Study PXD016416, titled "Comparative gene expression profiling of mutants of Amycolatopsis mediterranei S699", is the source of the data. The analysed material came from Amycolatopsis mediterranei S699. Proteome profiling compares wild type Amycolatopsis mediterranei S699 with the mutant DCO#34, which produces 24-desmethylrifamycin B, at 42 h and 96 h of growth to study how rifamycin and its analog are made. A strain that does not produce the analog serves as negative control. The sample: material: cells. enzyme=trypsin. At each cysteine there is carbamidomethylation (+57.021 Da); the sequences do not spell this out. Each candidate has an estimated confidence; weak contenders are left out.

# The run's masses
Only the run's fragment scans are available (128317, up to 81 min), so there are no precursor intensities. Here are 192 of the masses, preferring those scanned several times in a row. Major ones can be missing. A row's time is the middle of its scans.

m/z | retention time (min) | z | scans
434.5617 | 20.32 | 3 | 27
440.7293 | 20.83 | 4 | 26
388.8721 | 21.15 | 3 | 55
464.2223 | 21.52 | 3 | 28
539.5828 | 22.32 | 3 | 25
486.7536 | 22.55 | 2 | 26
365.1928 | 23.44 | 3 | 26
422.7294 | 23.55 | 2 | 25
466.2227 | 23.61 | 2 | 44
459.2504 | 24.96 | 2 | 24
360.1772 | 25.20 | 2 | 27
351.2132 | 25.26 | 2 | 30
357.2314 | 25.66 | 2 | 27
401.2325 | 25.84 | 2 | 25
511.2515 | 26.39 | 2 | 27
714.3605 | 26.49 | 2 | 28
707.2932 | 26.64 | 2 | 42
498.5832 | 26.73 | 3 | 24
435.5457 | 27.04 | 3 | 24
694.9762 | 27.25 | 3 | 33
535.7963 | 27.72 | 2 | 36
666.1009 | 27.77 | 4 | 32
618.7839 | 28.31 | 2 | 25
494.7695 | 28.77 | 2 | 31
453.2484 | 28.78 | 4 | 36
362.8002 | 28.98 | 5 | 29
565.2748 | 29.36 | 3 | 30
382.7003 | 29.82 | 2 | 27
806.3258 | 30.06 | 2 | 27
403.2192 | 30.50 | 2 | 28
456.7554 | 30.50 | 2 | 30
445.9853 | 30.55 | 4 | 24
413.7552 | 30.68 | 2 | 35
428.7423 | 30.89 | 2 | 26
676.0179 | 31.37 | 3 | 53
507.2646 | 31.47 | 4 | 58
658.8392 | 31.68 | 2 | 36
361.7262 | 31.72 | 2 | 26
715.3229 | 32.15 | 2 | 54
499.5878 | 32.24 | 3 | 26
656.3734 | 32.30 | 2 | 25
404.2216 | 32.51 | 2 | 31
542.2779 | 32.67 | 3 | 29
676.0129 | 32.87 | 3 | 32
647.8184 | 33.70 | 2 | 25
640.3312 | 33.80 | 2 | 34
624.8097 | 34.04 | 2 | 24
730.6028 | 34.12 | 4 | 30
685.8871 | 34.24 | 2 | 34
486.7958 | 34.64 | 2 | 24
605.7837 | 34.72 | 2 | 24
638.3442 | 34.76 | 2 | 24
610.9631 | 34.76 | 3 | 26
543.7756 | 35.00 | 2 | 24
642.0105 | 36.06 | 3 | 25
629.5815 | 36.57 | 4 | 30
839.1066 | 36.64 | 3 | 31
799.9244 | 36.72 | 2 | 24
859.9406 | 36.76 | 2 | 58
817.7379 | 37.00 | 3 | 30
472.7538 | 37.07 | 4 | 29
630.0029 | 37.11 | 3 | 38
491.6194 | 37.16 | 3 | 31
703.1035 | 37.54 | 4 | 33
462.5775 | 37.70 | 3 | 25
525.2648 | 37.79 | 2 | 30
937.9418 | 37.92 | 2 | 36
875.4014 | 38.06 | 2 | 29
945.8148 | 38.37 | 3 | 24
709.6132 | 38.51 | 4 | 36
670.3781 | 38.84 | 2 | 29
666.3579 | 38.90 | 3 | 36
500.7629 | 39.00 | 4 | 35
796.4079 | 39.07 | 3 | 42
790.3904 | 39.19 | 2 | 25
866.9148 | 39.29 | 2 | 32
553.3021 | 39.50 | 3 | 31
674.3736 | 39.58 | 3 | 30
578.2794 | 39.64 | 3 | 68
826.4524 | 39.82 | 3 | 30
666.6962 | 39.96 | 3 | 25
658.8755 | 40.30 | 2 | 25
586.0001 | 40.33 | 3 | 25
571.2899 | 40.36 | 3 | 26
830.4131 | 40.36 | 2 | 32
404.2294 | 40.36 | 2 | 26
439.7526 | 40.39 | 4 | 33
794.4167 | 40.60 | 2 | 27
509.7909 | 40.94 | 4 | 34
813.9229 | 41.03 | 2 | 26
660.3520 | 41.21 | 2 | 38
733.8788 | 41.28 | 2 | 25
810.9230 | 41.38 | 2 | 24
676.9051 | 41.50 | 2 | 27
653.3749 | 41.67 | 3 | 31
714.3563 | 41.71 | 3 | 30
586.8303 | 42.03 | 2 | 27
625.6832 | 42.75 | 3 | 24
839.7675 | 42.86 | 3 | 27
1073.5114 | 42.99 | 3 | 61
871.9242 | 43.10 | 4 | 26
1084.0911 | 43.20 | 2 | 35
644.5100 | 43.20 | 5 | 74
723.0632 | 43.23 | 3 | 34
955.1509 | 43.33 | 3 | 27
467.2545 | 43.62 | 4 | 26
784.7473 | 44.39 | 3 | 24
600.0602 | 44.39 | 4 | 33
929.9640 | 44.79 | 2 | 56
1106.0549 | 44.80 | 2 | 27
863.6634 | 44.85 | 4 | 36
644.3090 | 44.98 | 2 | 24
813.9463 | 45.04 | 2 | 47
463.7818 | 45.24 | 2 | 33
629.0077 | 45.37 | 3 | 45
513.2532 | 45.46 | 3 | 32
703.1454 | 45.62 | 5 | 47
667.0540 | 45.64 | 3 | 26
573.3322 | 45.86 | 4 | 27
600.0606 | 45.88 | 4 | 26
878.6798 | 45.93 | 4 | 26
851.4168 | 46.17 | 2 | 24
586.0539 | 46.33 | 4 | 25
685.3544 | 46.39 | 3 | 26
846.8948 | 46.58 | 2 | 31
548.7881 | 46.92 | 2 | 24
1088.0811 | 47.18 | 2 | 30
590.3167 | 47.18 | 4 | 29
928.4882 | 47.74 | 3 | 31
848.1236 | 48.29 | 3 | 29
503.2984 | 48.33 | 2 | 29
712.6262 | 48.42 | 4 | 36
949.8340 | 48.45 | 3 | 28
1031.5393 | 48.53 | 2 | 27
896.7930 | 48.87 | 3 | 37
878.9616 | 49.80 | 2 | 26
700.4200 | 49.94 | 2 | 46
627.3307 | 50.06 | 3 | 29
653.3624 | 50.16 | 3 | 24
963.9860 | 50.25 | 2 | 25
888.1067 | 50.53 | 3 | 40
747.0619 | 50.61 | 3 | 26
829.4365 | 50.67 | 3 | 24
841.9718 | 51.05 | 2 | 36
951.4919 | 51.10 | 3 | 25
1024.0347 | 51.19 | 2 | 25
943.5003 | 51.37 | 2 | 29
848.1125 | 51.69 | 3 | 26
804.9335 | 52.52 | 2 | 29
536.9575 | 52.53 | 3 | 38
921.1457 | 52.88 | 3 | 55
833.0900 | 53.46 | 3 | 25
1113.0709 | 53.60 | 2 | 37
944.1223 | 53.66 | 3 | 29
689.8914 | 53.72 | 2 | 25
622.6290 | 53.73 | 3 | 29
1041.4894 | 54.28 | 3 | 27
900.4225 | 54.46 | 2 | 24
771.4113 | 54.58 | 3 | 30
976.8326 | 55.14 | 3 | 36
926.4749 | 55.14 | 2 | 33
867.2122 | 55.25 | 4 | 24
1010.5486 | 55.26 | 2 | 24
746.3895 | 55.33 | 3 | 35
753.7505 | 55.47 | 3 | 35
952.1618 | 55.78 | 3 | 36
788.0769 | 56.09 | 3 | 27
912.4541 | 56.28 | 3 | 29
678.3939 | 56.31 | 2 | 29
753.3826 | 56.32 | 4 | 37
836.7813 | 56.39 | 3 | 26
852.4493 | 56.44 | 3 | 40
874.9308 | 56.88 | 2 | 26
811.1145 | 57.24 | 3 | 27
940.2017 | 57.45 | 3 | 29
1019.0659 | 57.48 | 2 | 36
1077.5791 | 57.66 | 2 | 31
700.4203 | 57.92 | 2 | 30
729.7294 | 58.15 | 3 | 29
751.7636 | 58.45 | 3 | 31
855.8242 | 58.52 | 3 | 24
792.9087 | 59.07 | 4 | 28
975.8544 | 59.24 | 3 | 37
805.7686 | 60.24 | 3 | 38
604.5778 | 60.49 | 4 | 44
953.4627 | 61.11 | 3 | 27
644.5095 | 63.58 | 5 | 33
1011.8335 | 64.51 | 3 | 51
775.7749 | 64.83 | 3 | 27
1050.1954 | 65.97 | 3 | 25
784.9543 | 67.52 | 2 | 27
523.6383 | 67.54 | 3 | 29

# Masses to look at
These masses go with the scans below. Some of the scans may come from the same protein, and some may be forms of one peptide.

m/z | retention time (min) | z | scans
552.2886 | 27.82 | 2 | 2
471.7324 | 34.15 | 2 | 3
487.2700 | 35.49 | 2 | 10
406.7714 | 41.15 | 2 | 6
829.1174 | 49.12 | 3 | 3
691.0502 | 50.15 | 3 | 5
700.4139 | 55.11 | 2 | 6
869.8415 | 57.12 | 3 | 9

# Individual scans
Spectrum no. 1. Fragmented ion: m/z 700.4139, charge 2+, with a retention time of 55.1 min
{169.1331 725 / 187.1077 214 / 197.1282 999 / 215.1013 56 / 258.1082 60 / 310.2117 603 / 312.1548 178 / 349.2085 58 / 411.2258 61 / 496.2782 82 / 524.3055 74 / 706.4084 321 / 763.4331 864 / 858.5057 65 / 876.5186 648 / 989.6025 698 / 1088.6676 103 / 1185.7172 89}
Peak labels:
int(VP): 197.13
y7: 763.43
int(VP-CO): 169.13
y9: 989.60
y8: 876.52
int(PVI): 310.21
y6: 706.41
a2: 187.11
b3: 312.15
y10: 1088.67
y11: 1185.72
y4: 496.28
b5: 524.31
y8-H2O: 858.51
b4: 411.23
y3: 349.21
b2: 215.10
Leading candidate: DVPVILGPLFTTK - very high

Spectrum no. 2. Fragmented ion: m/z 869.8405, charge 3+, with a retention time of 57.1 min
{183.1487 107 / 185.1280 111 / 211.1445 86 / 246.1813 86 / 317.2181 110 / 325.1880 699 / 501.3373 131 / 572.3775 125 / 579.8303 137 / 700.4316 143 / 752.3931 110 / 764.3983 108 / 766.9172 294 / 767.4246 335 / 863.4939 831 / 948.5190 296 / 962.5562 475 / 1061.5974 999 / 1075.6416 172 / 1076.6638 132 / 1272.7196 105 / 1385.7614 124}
Peak labels:
b10: 1061.60
y8: 863.49
int(PIN): 325.19
y9: 962.56
b14++ iso1: 767.42
b9: 948.52
b14++: 766.92
y10: 1075.64
y7: 700.43
b11++: 579.83
y5: 501.34
y6: 572.38
b13: 1385.76
b2: 185.13
y3: 317.22
b7: 752.39
int(IP-CO): 183.15
int(IP): 211.14
y2: 246.18
Leading candidate: IAITTDHPVIPINFLVYQAALAVK - high

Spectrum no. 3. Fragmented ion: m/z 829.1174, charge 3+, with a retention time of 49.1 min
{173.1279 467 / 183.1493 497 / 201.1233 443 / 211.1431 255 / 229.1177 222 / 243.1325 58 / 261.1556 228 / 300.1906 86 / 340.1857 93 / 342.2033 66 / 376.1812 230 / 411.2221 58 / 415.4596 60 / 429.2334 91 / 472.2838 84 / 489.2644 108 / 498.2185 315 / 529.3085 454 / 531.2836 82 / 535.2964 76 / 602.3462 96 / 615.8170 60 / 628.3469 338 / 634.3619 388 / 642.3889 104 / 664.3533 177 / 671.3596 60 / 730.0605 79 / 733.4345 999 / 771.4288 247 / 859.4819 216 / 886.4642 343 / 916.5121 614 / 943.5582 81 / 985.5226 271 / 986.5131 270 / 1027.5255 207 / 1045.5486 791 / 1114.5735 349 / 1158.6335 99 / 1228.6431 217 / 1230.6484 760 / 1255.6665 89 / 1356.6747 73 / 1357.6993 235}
Peak labels:
b8: 733.43
y11: 1045.55
b13: 1230.65
y10: 916.51
int(PI-CO): 183.15
b7: 634.36
y13++: 628.35
int(PIDGD): 498.22
int(PI): 211.14
y4: 376.18
y3: 261.16
int(ID): 229.12
y9: 859.48
y11-H2O: 1027.53
b14++: 664.35
y5: 489.26
y12: 1158.63
y6: 602.35
int(PIE): 340.19
y13: 1255.67
b10++: 472.28
b10: 943.56
b6: 535.30
y7-H2O++: 342.20
b13++: 615.82
int(IE): 243.13
Leading candidate: AIVGGHVVPIDGDPIEGGTVLIDGGK - very high
Probably mixed in: TVVELEVDEIGPSLR [z=2] - b2 201.12, b3 300.19, b4 429.23, y5 529.31, y6 642.39, b6 671.36, y7 771.43, y8 886.46, y9 985.52, y10 1114.57

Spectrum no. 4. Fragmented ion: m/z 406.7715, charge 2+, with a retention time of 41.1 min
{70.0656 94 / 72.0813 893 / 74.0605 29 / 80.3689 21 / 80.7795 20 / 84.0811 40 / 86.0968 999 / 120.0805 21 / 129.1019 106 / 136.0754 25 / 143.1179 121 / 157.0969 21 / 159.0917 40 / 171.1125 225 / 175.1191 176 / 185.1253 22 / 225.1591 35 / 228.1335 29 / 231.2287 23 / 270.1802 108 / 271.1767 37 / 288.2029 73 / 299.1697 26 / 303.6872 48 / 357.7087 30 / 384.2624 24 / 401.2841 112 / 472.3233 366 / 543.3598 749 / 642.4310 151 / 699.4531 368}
Peak labels:
immonium L/I: 86.10
immonium V: 72.08
y5: 543.36
y7: 699.45
y4: 472.32
b2: 171.11
y1: 175.12
y6: 642.43
a2: 143.12
y3: 401.28
b3: 270.18
int(GV-CO): 129.10
y2: 288.20
y2-NH3: 271.18
int(GVA): 228.13
int(GVAA): 299.17
y3-NH3: 384.26
int(GV): 157.10
Leading candidate: LGVAAILR - very high

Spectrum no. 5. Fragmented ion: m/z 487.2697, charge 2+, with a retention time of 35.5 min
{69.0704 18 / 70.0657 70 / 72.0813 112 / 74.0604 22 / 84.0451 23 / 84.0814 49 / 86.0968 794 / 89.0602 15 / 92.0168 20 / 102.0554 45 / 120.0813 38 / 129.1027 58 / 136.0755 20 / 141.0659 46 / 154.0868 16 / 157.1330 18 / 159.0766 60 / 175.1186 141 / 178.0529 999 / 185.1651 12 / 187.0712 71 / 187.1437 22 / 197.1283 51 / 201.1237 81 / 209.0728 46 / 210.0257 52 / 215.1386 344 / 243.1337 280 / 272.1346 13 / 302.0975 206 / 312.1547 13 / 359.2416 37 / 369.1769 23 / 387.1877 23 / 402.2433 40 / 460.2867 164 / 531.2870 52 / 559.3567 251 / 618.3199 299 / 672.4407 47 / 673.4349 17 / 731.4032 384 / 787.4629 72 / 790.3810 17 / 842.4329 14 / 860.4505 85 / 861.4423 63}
Peak labels:
immonium L/I: 86.10
y5: 559.36
b3: 302.10
y4: 460.29
y1: 175.12
immonium V: 72.08
y7: 787.46
b2: 187.07
a2: 159.08
y6: 672.44
y3: 359.24
immonium T: 74.06
Leading candidate: ADDIVTAIR - high
Probably mixed in: IEISELNR [z=2] - b2 243.13, y3 402.24, y4 531.29, y5 618.32, y6 731.40, y7 860.45

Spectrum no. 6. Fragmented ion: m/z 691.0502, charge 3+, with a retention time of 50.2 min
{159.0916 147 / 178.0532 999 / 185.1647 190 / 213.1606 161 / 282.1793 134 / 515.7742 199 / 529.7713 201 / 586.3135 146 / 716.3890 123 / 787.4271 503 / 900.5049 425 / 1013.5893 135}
Peak labels:
y7: 787.43
y8: 900.50
b10++: 529.77
a2: 185.16
b2: 213.16
b11++: 586.31
y9: 1013.59
y6: 716.39
Leading candidate: LVINHGTEGHLIADLLAER - high

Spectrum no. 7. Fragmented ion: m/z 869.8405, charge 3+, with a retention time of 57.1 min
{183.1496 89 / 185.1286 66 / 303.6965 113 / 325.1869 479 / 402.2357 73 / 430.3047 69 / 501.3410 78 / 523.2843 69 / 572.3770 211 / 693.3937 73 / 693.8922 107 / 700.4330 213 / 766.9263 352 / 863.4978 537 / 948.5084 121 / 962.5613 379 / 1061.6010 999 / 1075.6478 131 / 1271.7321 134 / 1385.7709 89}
The same precursor as scan 2 and at about the same time. The peaks in common include that scan's b13, b14++, y5, y6, y7, y8, y9 and y10.
Peak labels:
b10: 1061.60
y8: 863.50
int(PIN): 325.19
y9: 962.56
b14++: 766.93
y7: 700.43
y6: 572.38
b12: 1271.73
y10: 1075.65
b9: 948.51
b13++ iso1: 693.89
b13: 1385.77
y5: 501.34
b13++: 693.39
y4: 430.30
b2: 185.13
Leading candidate: IAITTDHPVIPINFLVYQAALAVK - high

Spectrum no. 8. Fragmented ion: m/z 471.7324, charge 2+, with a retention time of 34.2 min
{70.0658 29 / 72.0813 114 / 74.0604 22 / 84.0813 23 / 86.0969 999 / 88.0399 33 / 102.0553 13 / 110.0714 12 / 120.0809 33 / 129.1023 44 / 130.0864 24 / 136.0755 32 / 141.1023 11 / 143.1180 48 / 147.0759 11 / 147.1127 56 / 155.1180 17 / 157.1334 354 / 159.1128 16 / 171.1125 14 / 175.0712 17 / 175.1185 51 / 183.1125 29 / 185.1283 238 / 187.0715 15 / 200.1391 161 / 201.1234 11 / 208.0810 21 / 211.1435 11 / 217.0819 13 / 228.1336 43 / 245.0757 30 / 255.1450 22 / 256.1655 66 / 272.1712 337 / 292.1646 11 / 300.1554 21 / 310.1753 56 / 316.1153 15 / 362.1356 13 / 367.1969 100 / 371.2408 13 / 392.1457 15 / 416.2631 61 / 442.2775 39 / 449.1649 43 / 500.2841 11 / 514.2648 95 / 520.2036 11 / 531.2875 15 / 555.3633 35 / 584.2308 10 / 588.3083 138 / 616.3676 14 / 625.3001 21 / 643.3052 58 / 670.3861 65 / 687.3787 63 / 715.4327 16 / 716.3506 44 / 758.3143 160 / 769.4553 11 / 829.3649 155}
Peak labels:
immonium L/I: 86.10
a2: 157.13
b2: 185.13
y7: 829.36
y3: 367.20
y4: 514.26
y5: 643.31
y1: 147.11
y2: 310.18
y1-H2O: 129.10
int(DEFG): 449.16
immonium F: 120.08
immonium D: 88.04
immonium Y: 136.08
int(DE): 245.08
y1-NH3: 130.09
immonium K-NH3: 84.08
b3: 300.16
y5-H2O: 625.30
int(DEF): 392.15
int(ADE): 316.12
int(AD): 187.07
immonium E: 102.06
int(DE-CO): 217.08
y2-H2O: 292.16
Leading candidate: LADEFGYK - very high

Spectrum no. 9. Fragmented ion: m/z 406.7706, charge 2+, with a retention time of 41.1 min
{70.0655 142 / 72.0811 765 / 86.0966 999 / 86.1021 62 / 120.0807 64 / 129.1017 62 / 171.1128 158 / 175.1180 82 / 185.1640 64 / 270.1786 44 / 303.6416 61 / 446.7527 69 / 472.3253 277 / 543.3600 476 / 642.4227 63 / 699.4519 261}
Same precursor as scan 4 and at about the same time. The peaks in common include scan 4's b2, b3, y1, y4, y5, y6 and y7.
Peak labels:
immonium L/I: 86.10
immonium V: 72.08
y5: 543.36
y4: 472.33
y7: 699.45
b2: 171.11
y1: 175.12
y6: 642.42
b3: 270.18
Leading candidate: LGVAAILR - very high

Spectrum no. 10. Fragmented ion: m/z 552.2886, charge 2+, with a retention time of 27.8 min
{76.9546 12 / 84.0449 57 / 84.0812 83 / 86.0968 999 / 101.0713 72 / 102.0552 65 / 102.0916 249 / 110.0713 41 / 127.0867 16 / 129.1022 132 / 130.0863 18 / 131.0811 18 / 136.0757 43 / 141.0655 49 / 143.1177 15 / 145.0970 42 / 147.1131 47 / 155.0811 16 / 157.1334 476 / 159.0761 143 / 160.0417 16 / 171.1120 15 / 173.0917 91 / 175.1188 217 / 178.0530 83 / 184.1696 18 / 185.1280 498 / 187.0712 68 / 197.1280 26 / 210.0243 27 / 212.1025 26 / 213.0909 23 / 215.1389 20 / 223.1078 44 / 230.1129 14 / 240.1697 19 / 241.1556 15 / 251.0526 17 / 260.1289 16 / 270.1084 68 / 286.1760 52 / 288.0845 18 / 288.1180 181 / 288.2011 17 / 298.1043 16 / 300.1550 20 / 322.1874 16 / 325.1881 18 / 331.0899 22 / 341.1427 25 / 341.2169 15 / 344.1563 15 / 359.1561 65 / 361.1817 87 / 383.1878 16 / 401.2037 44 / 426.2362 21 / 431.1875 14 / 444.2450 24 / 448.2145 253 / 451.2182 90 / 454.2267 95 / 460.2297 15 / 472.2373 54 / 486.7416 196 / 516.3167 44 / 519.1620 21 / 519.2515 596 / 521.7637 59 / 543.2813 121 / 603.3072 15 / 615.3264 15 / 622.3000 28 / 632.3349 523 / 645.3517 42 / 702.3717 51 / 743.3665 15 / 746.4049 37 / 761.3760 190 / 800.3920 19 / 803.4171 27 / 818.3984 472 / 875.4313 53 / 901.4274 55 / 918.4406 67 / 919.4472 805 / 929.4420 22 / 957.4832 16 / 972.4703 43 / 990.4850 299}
Peak labels:
immonium L/I: 86.10
y9: 919.45
y5: 519.25
y6: 632.33
b2: 185.13
a2: 157.13
y8: 818.40
y10: 990.49
y4: 448.21
y1: 175.12
y10-H2O++: 486.74
y7: 761.38
int(TGE): 288.12
int(TG): 159.08
parent-H2O++: 543.28
b5-H2O: 454.23
int(AT): 173.09
y9-H2O++: 451.22
y3: 361.18
int(GE): 187.07
int(TGE-H2O): 270.11
int(ATGE): 359.16
immonium E: 102.06
immonium E-H2O: 84.04
y9-H2O: 901.43
b5: 472.24
b3: 286.18
int(TG-H2O): 141.07
int(TGEI): 401.20
y10-H2O: 972.47
int(AT-CO): 145.10
int(ATG-H2O): 212.10
a5: 444.25
int(GEI): 300.16
y8-H2O: 800.39
int(TG-CO): 131.08
b4-H2O: 325.19
int(AT-H2O): 155.08
y5++: 260.13
y9++: 460.23
y3-NH3: 344.16
y7-H2O: 743.37
int(ATG): 230.11
y4-NH3: 431.19
Leading candidate: IATGEIASGER - very high

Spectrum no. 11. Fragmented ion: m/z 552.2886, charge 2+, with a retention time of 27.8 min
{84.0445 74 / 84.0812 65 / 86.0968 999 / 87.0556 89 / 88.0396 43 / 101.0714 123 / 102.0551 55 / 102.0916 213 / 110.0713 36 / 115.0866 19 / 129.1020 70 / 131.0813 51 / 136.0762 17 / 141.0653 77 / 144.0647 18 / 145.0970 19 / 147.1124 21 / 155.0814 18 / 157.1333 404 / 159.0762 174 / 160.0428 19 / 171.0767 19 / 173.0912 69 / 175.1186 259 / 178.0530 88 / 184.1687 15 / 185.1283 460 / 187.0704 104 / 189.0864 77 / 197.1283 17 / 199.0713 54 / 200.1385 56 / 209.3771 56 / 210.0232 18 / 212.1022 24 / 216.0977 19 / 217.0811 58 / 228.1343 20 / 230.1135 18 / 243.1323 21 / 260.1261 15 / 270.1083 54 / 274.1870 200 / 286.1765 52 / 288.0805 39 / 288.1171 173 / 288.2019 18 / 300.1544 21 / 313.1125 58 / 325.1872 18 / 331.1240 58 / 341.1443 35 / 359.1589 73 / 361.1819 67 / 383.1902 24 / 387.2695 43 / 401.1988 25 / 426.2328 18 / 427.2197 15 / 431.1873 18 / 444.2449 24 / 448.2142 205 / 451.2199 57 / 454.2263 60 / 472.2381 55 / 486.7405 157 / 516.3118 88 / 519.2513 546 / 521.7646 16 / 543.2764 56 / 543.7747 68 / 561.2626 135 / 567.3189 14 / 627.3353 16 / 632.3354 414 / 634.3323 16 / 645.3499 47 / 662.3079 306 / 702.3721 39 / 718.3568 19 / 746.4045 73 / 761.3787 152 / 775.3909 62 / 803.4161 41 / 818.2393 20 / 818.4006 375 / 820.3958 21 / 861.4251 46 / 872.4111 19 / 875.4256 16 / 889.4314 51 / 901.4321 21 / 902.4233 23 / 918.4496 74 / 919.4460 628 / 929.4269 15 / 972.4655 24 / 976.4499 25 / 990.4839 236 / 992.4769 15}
The same precursor as scan 10 and at about the same time. The peaks in common include scan 10's y4, y5, y5++, y6, y7, y8, y9 and y10.
Peak labels:
immonium L/I: 86.10
y9: 919.45
y5: 519.25
b2: 185.13
y6: 632.34
a2: 157.13
y8: 818.40
y1: 175.12
y10: 990.48
y4: 448.21
int(TG): 159.08
int(TGE): 288.12
y10-H2O++: 486.74
y7: 761.38
int(GE): 187.07
int(TG-H2O): 141.07
immonium E-H2O: 84.04
int(AT): 173.09
parent-NH3++: 543.77
y3: 361.18
b5-H2O: 454.23
y9-H2O++: 451.22
parent-H2O++: 543.28
immonium E: 102.06
b5: 472.24
int(TGE-H2O): 270.11
b3: 286.18
int(TG-CO): 131.08
y10-H2O: 972.47
a5: 444.24
int(ATG-H2O): 212.10
y9-NH3: 902.42
int(GEI): 300.15
int(EI): 243.13
y9-H2O: 901.43
int(ASG): 216.10
int(AT-CO): 145.10
int(ATG): 230.11
y4-NH3: 431.19
int(AT-H2O): 155.08
b4-H2O: 325.19
y5++: 260.13
Leading candidate: IATGEIASGER - very high
Probably mixed in: DTNLTGDDVR [z=2] - b2 217.08, y2 274.19, b3 331.12, y5 561.26, y6 662.31, y7 775.39, y8 889.43

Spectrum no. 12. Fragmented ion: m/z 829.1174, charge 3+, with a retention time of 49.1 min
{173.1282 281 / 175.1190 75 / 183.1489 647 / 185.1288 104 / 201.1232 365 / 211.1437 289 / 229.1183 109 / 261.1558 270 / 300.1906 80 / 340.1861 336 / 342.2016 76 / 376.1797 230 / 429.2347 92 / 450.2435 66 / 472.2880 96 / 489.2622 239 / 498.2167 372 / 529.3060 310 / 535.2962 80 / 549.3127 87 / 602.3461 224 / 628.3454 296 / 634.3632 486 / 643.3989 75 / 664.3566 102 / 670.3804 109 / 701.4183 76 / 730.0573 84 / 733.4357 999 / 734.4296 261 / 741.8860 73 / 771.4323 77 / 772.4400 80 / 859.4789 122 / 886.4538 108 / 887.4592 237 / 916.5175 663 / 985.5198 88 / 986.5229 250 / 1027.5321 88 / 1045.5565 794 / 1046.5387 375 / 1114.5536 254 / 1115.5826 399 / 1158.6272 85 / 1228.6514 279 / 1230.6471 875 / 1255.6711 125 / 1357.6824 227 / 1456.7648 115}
Same precursor as scan 3 and at about the same time. The peaks in common include that scan's y5, y6, y9, y10, y11, y12, y13 and y13++.
Peak labels:
b8: 733.44
b13: 1230.65
y11: 1045.56
y10: 916.52
int(PI-CO): 183.15
b7: 634.36
int(PIDGD): 498.22
int(PIE): 340.19
y13++: 628.35
int(PI): 211.14
y3: 261.16
y5: 489.26
y4: 376.18
y6: 602.35
y13: 1255.67
y9: 859.48
int(ID): 229.12
b2: 185.13
b14++: 664.36
b10++: 472.29
y11-H2O: 1027.53
b12-H2O++: 549.31
y12: 1158.63
b6: 535.30
y7-H2O++: 342.20
y7: 701.42
y10-NH3++: 450.24
Leading candidate: AIVGGHVVPIDGDPIEGGTVLIDGGK - very high
Probably mixed in: TVVELEVDEIGPSLR [z=2] - y1 175.12, b2 201.12, b3 300.19, b4 429.23, y5 529.31, y7 771.43, y8 886.45

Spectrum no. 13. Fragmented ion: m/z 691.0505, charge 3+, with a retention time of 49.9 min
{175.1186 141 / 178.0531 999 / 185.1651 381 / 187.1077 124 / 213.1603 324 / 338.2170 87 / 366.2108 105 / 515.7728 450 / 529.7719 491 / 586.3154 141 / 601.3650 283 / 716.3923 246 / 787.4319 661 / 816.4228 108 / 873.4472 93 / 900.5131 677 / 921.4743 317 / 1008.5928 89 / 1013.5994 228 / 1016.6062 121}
Same precursor as scan 6 and at about the same time. Shared peaks include that scan's b2, b10++, b11++, y6, y7, y8 and y9.
Peak labels:
y8: 900.51
y7: 787.43
b10++: 529.77
a2: 185.17
b2: 213.16
b9: 921.47
y5: 601.37
y6: 716.39
y9: 1013.60
b11++: 586.32
y1: 175.12
y15++: 816.42
y16++: 873.45
Leading candidate: LVINHGTEGHLIADLLAER - very high

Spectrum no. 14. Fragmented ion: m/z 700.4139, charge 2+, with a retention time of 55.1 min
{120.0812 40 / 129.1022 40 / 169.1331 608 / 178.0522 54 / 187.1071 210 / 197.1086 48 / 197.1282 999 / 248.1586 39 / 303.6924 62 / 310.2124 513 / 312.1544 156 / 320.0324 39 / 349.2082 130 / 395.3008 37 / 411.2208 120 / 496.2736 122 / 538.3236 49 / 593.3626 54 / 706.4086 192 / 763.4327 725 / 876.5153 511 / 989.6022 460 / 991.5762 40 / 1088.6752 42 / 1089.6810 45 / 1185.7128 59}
Same precursor as scan 1 and at about the same time. The peaks in common include scan 1's y3, y4, y6, y7, y8, y9, y10 and y11.
Peak labels:
int(VP): 197.13
y7: 763.43
int(VP-CO): 169.13
int(PVI): 310.21
y8: 876.52
y9: 989.60
a2: 187.11
y6: 706.41
b3: 312.15
y3: 349.21
y4: 496.27
b4: 411.22
y11: 1185.71
y11++: 593.36
y10 iso1: 1089.68
y10: 1088.68
immonium F: 120.08
y1-H2O: 129.10
y2: 248.16
Leading candidate: DVPVILGPLFTTK - very high

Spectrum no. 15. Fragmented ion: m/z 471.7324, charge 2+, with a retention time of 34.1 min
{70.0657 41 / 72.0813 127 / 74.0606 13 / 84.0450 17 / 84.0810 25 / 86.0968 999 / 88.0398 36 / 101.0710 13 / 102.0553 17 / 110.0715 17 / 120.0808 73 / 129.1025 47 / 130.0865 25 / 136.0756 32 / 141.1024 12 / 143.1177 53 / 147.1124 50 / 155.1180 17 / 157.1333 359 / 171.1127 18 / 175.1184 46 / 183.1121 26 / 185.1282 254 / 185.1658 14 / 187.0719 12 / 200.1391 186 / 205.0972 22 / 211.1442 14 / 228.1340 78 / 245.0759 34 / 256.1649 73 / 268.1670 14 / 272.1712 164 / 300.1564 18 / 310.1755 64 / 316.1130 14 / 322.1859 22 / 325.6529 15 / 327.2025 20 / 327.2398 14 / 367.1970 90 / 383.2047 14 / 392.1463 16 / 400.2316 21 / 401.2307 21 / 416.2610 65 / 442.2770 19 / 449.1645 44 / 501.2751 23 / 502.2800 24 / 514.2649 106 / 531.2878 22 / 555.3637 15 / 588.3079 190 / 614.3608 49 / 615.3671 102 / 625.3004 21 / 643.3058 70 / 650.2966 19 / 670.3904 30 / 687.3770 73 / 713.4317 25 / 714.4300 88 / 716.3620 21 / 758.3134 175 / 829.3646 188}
Same precursor as scan 8 and at about the same time. Shared peaks include that scan's b2, b3, y1, y2, y3, y4, y5 and y7.
Peak labels:
immonium L/I: 86.10
a2: 157.13
b2: 185.13
y7: 829.36
y4: 514.26
y3: 367.20
immonium F: 120.08
y5: 643.31
y2: 310.18
y1: 147.11
y1-H2O: 129.10
int(DEFG): 449.16
immonium D: 88.04
int(DE): 245.08
immonium Y: 136.08
y1-NH3: 130.09
immonium K-NH3: 84.08
int(FG): 205.10
y5-H2O: 625.30
b3: 300.16
immonium E: 102.06
immonium E-H2O: 84.05
int(DEF): 392.15
int(ADE): 316.11
int(AD): 187.07
Leading candidate: LADEFGYK - very high
Probably mixed in: NLVLTPGAR [z=2] - y1 175.12, b2 228.13, b3 327.20, y4 400.23, y5 501.28, y6 614.36, y7 713.43

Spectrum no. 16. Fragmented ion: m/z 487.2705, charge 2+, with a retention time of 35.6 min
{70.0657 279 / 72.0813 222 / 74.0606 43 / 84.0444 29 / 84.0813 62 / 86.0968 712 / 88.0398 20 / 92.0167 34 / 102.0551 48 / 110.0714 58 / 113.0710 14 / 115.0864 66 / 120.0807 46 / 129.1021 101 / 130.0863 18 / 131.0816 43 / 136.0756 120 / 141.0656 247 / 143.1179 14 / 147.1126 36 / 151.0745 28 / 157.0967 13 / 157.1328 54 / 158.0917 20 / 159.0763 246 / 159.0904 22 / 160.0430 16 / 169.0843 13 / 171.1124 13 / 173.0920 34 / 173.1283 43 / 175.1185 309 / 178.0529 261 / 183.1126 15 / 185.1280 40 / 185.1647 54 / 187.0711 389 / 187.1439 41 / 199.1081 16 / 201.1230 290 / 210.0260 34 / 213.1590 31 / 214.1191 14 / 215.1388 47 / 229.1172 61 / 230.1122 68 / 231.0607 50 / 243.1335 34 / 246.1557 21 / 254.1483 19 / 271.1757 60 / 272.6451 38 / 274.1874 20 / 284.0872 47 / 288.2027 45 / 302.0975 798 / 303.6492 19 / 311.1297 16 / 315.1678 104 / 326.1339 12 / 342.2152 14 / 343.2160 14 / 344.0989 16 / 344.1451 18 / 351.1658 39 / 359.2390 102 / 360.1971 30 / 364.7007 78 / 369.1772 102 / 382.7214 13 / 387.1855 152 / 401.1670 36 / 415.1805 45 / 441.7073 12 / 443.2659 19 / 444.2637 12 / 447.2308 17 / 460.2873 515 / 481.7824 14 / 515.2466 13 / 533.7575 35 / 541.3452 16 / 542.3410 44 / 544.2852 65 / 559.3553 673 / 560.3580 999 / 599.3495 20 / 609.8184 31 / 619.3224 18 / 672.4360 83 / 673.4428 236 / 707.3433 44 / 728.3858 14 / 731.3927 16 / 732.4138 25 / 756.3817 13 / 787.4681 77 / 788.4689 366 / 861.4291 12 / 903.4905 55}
Same precursor as scan 5 and at about the same time. Recurring here: that scan's b2, b3, y1, y3, y4, y5, y6 and y7.
Peak labels:
b3: 302.10
immonium L/I: 86.10
y5: 559.36
y4: 460.29
b2: 187.07
y1: 175.12
int(VT): 201.12
a2: 159.08
immonium V: 72.08
a4: 387.19
y3: 359.24
y6: 672.44
y7: 787.47
int(DI): 229.12
y2-NH3: 271.18
int(IV-CO): 185.16
int(AI-CO): 157.13
int(DD): 231.06
b3-H2O: 284.09
y2: 288.20
b4: 415.18
immonium T: 74.06
int(VT-CO): 173.13
int(AI): 185.13
int(TA): 173.09
int(IV): 213.16
y1-NH3: 158.09
immonium D: 88.04
int(DDI): 344.15
y5-H2O: 541.35
int(VT-H2O): 183.11
y3-NH3: 342.22
Leading candidate: ADDIVTAIR - very high

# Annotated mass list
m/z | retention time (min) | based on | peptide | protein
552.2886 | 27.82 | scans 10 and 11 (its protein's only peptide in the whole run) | IATGEIASGER | GntR family transcriptional regulator (A0A9R0UCM5) (rests on one peptide)
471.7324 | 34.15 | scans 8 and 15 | LADEFGYK | Metallo-dependent hydrolase (A0A9R0P6J5)
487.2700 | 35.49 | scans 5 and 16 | ADDIVTAIR | Metallo-dependent hydrolase (A0A9R0P6J5)
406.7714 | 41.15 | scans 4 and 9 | LGVAAILR | Metallo-dependent hydrolase (A0A9R0P6J5)
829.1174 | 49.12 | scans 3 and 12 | AIVGGHVVPIDGDPIEGGTVLIDGGK | Metallo-dependent hydrolase (A0A9R0P6J5)
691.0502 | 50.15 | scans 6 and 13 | LVINHGTEGHLIADLLAER | Metallo-dependent hydrolase (A0A9R0P6J5)
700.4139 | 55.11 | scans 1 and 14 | DVPVILGPLFTTK | Metallo-dependent hydrolase (A0A9R0P6J5)
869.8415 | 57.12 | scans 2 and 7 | IAITTDHPVIPINFLVYQAALAVK | Metallo-dependent hydrolase (A0A9R0P6J5)

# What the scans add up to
- Scans 1, 2, 3, 4, 5, 6, 7, 8, 9, 12, 13, 14, 15 and 16: 7 peptides of Metallo-dependent hydrolase (RAM_43290, A0A9R0P6J5). These scans cover residues 4-29, 173-180, 229-277 and 300-323 of its 405 residues.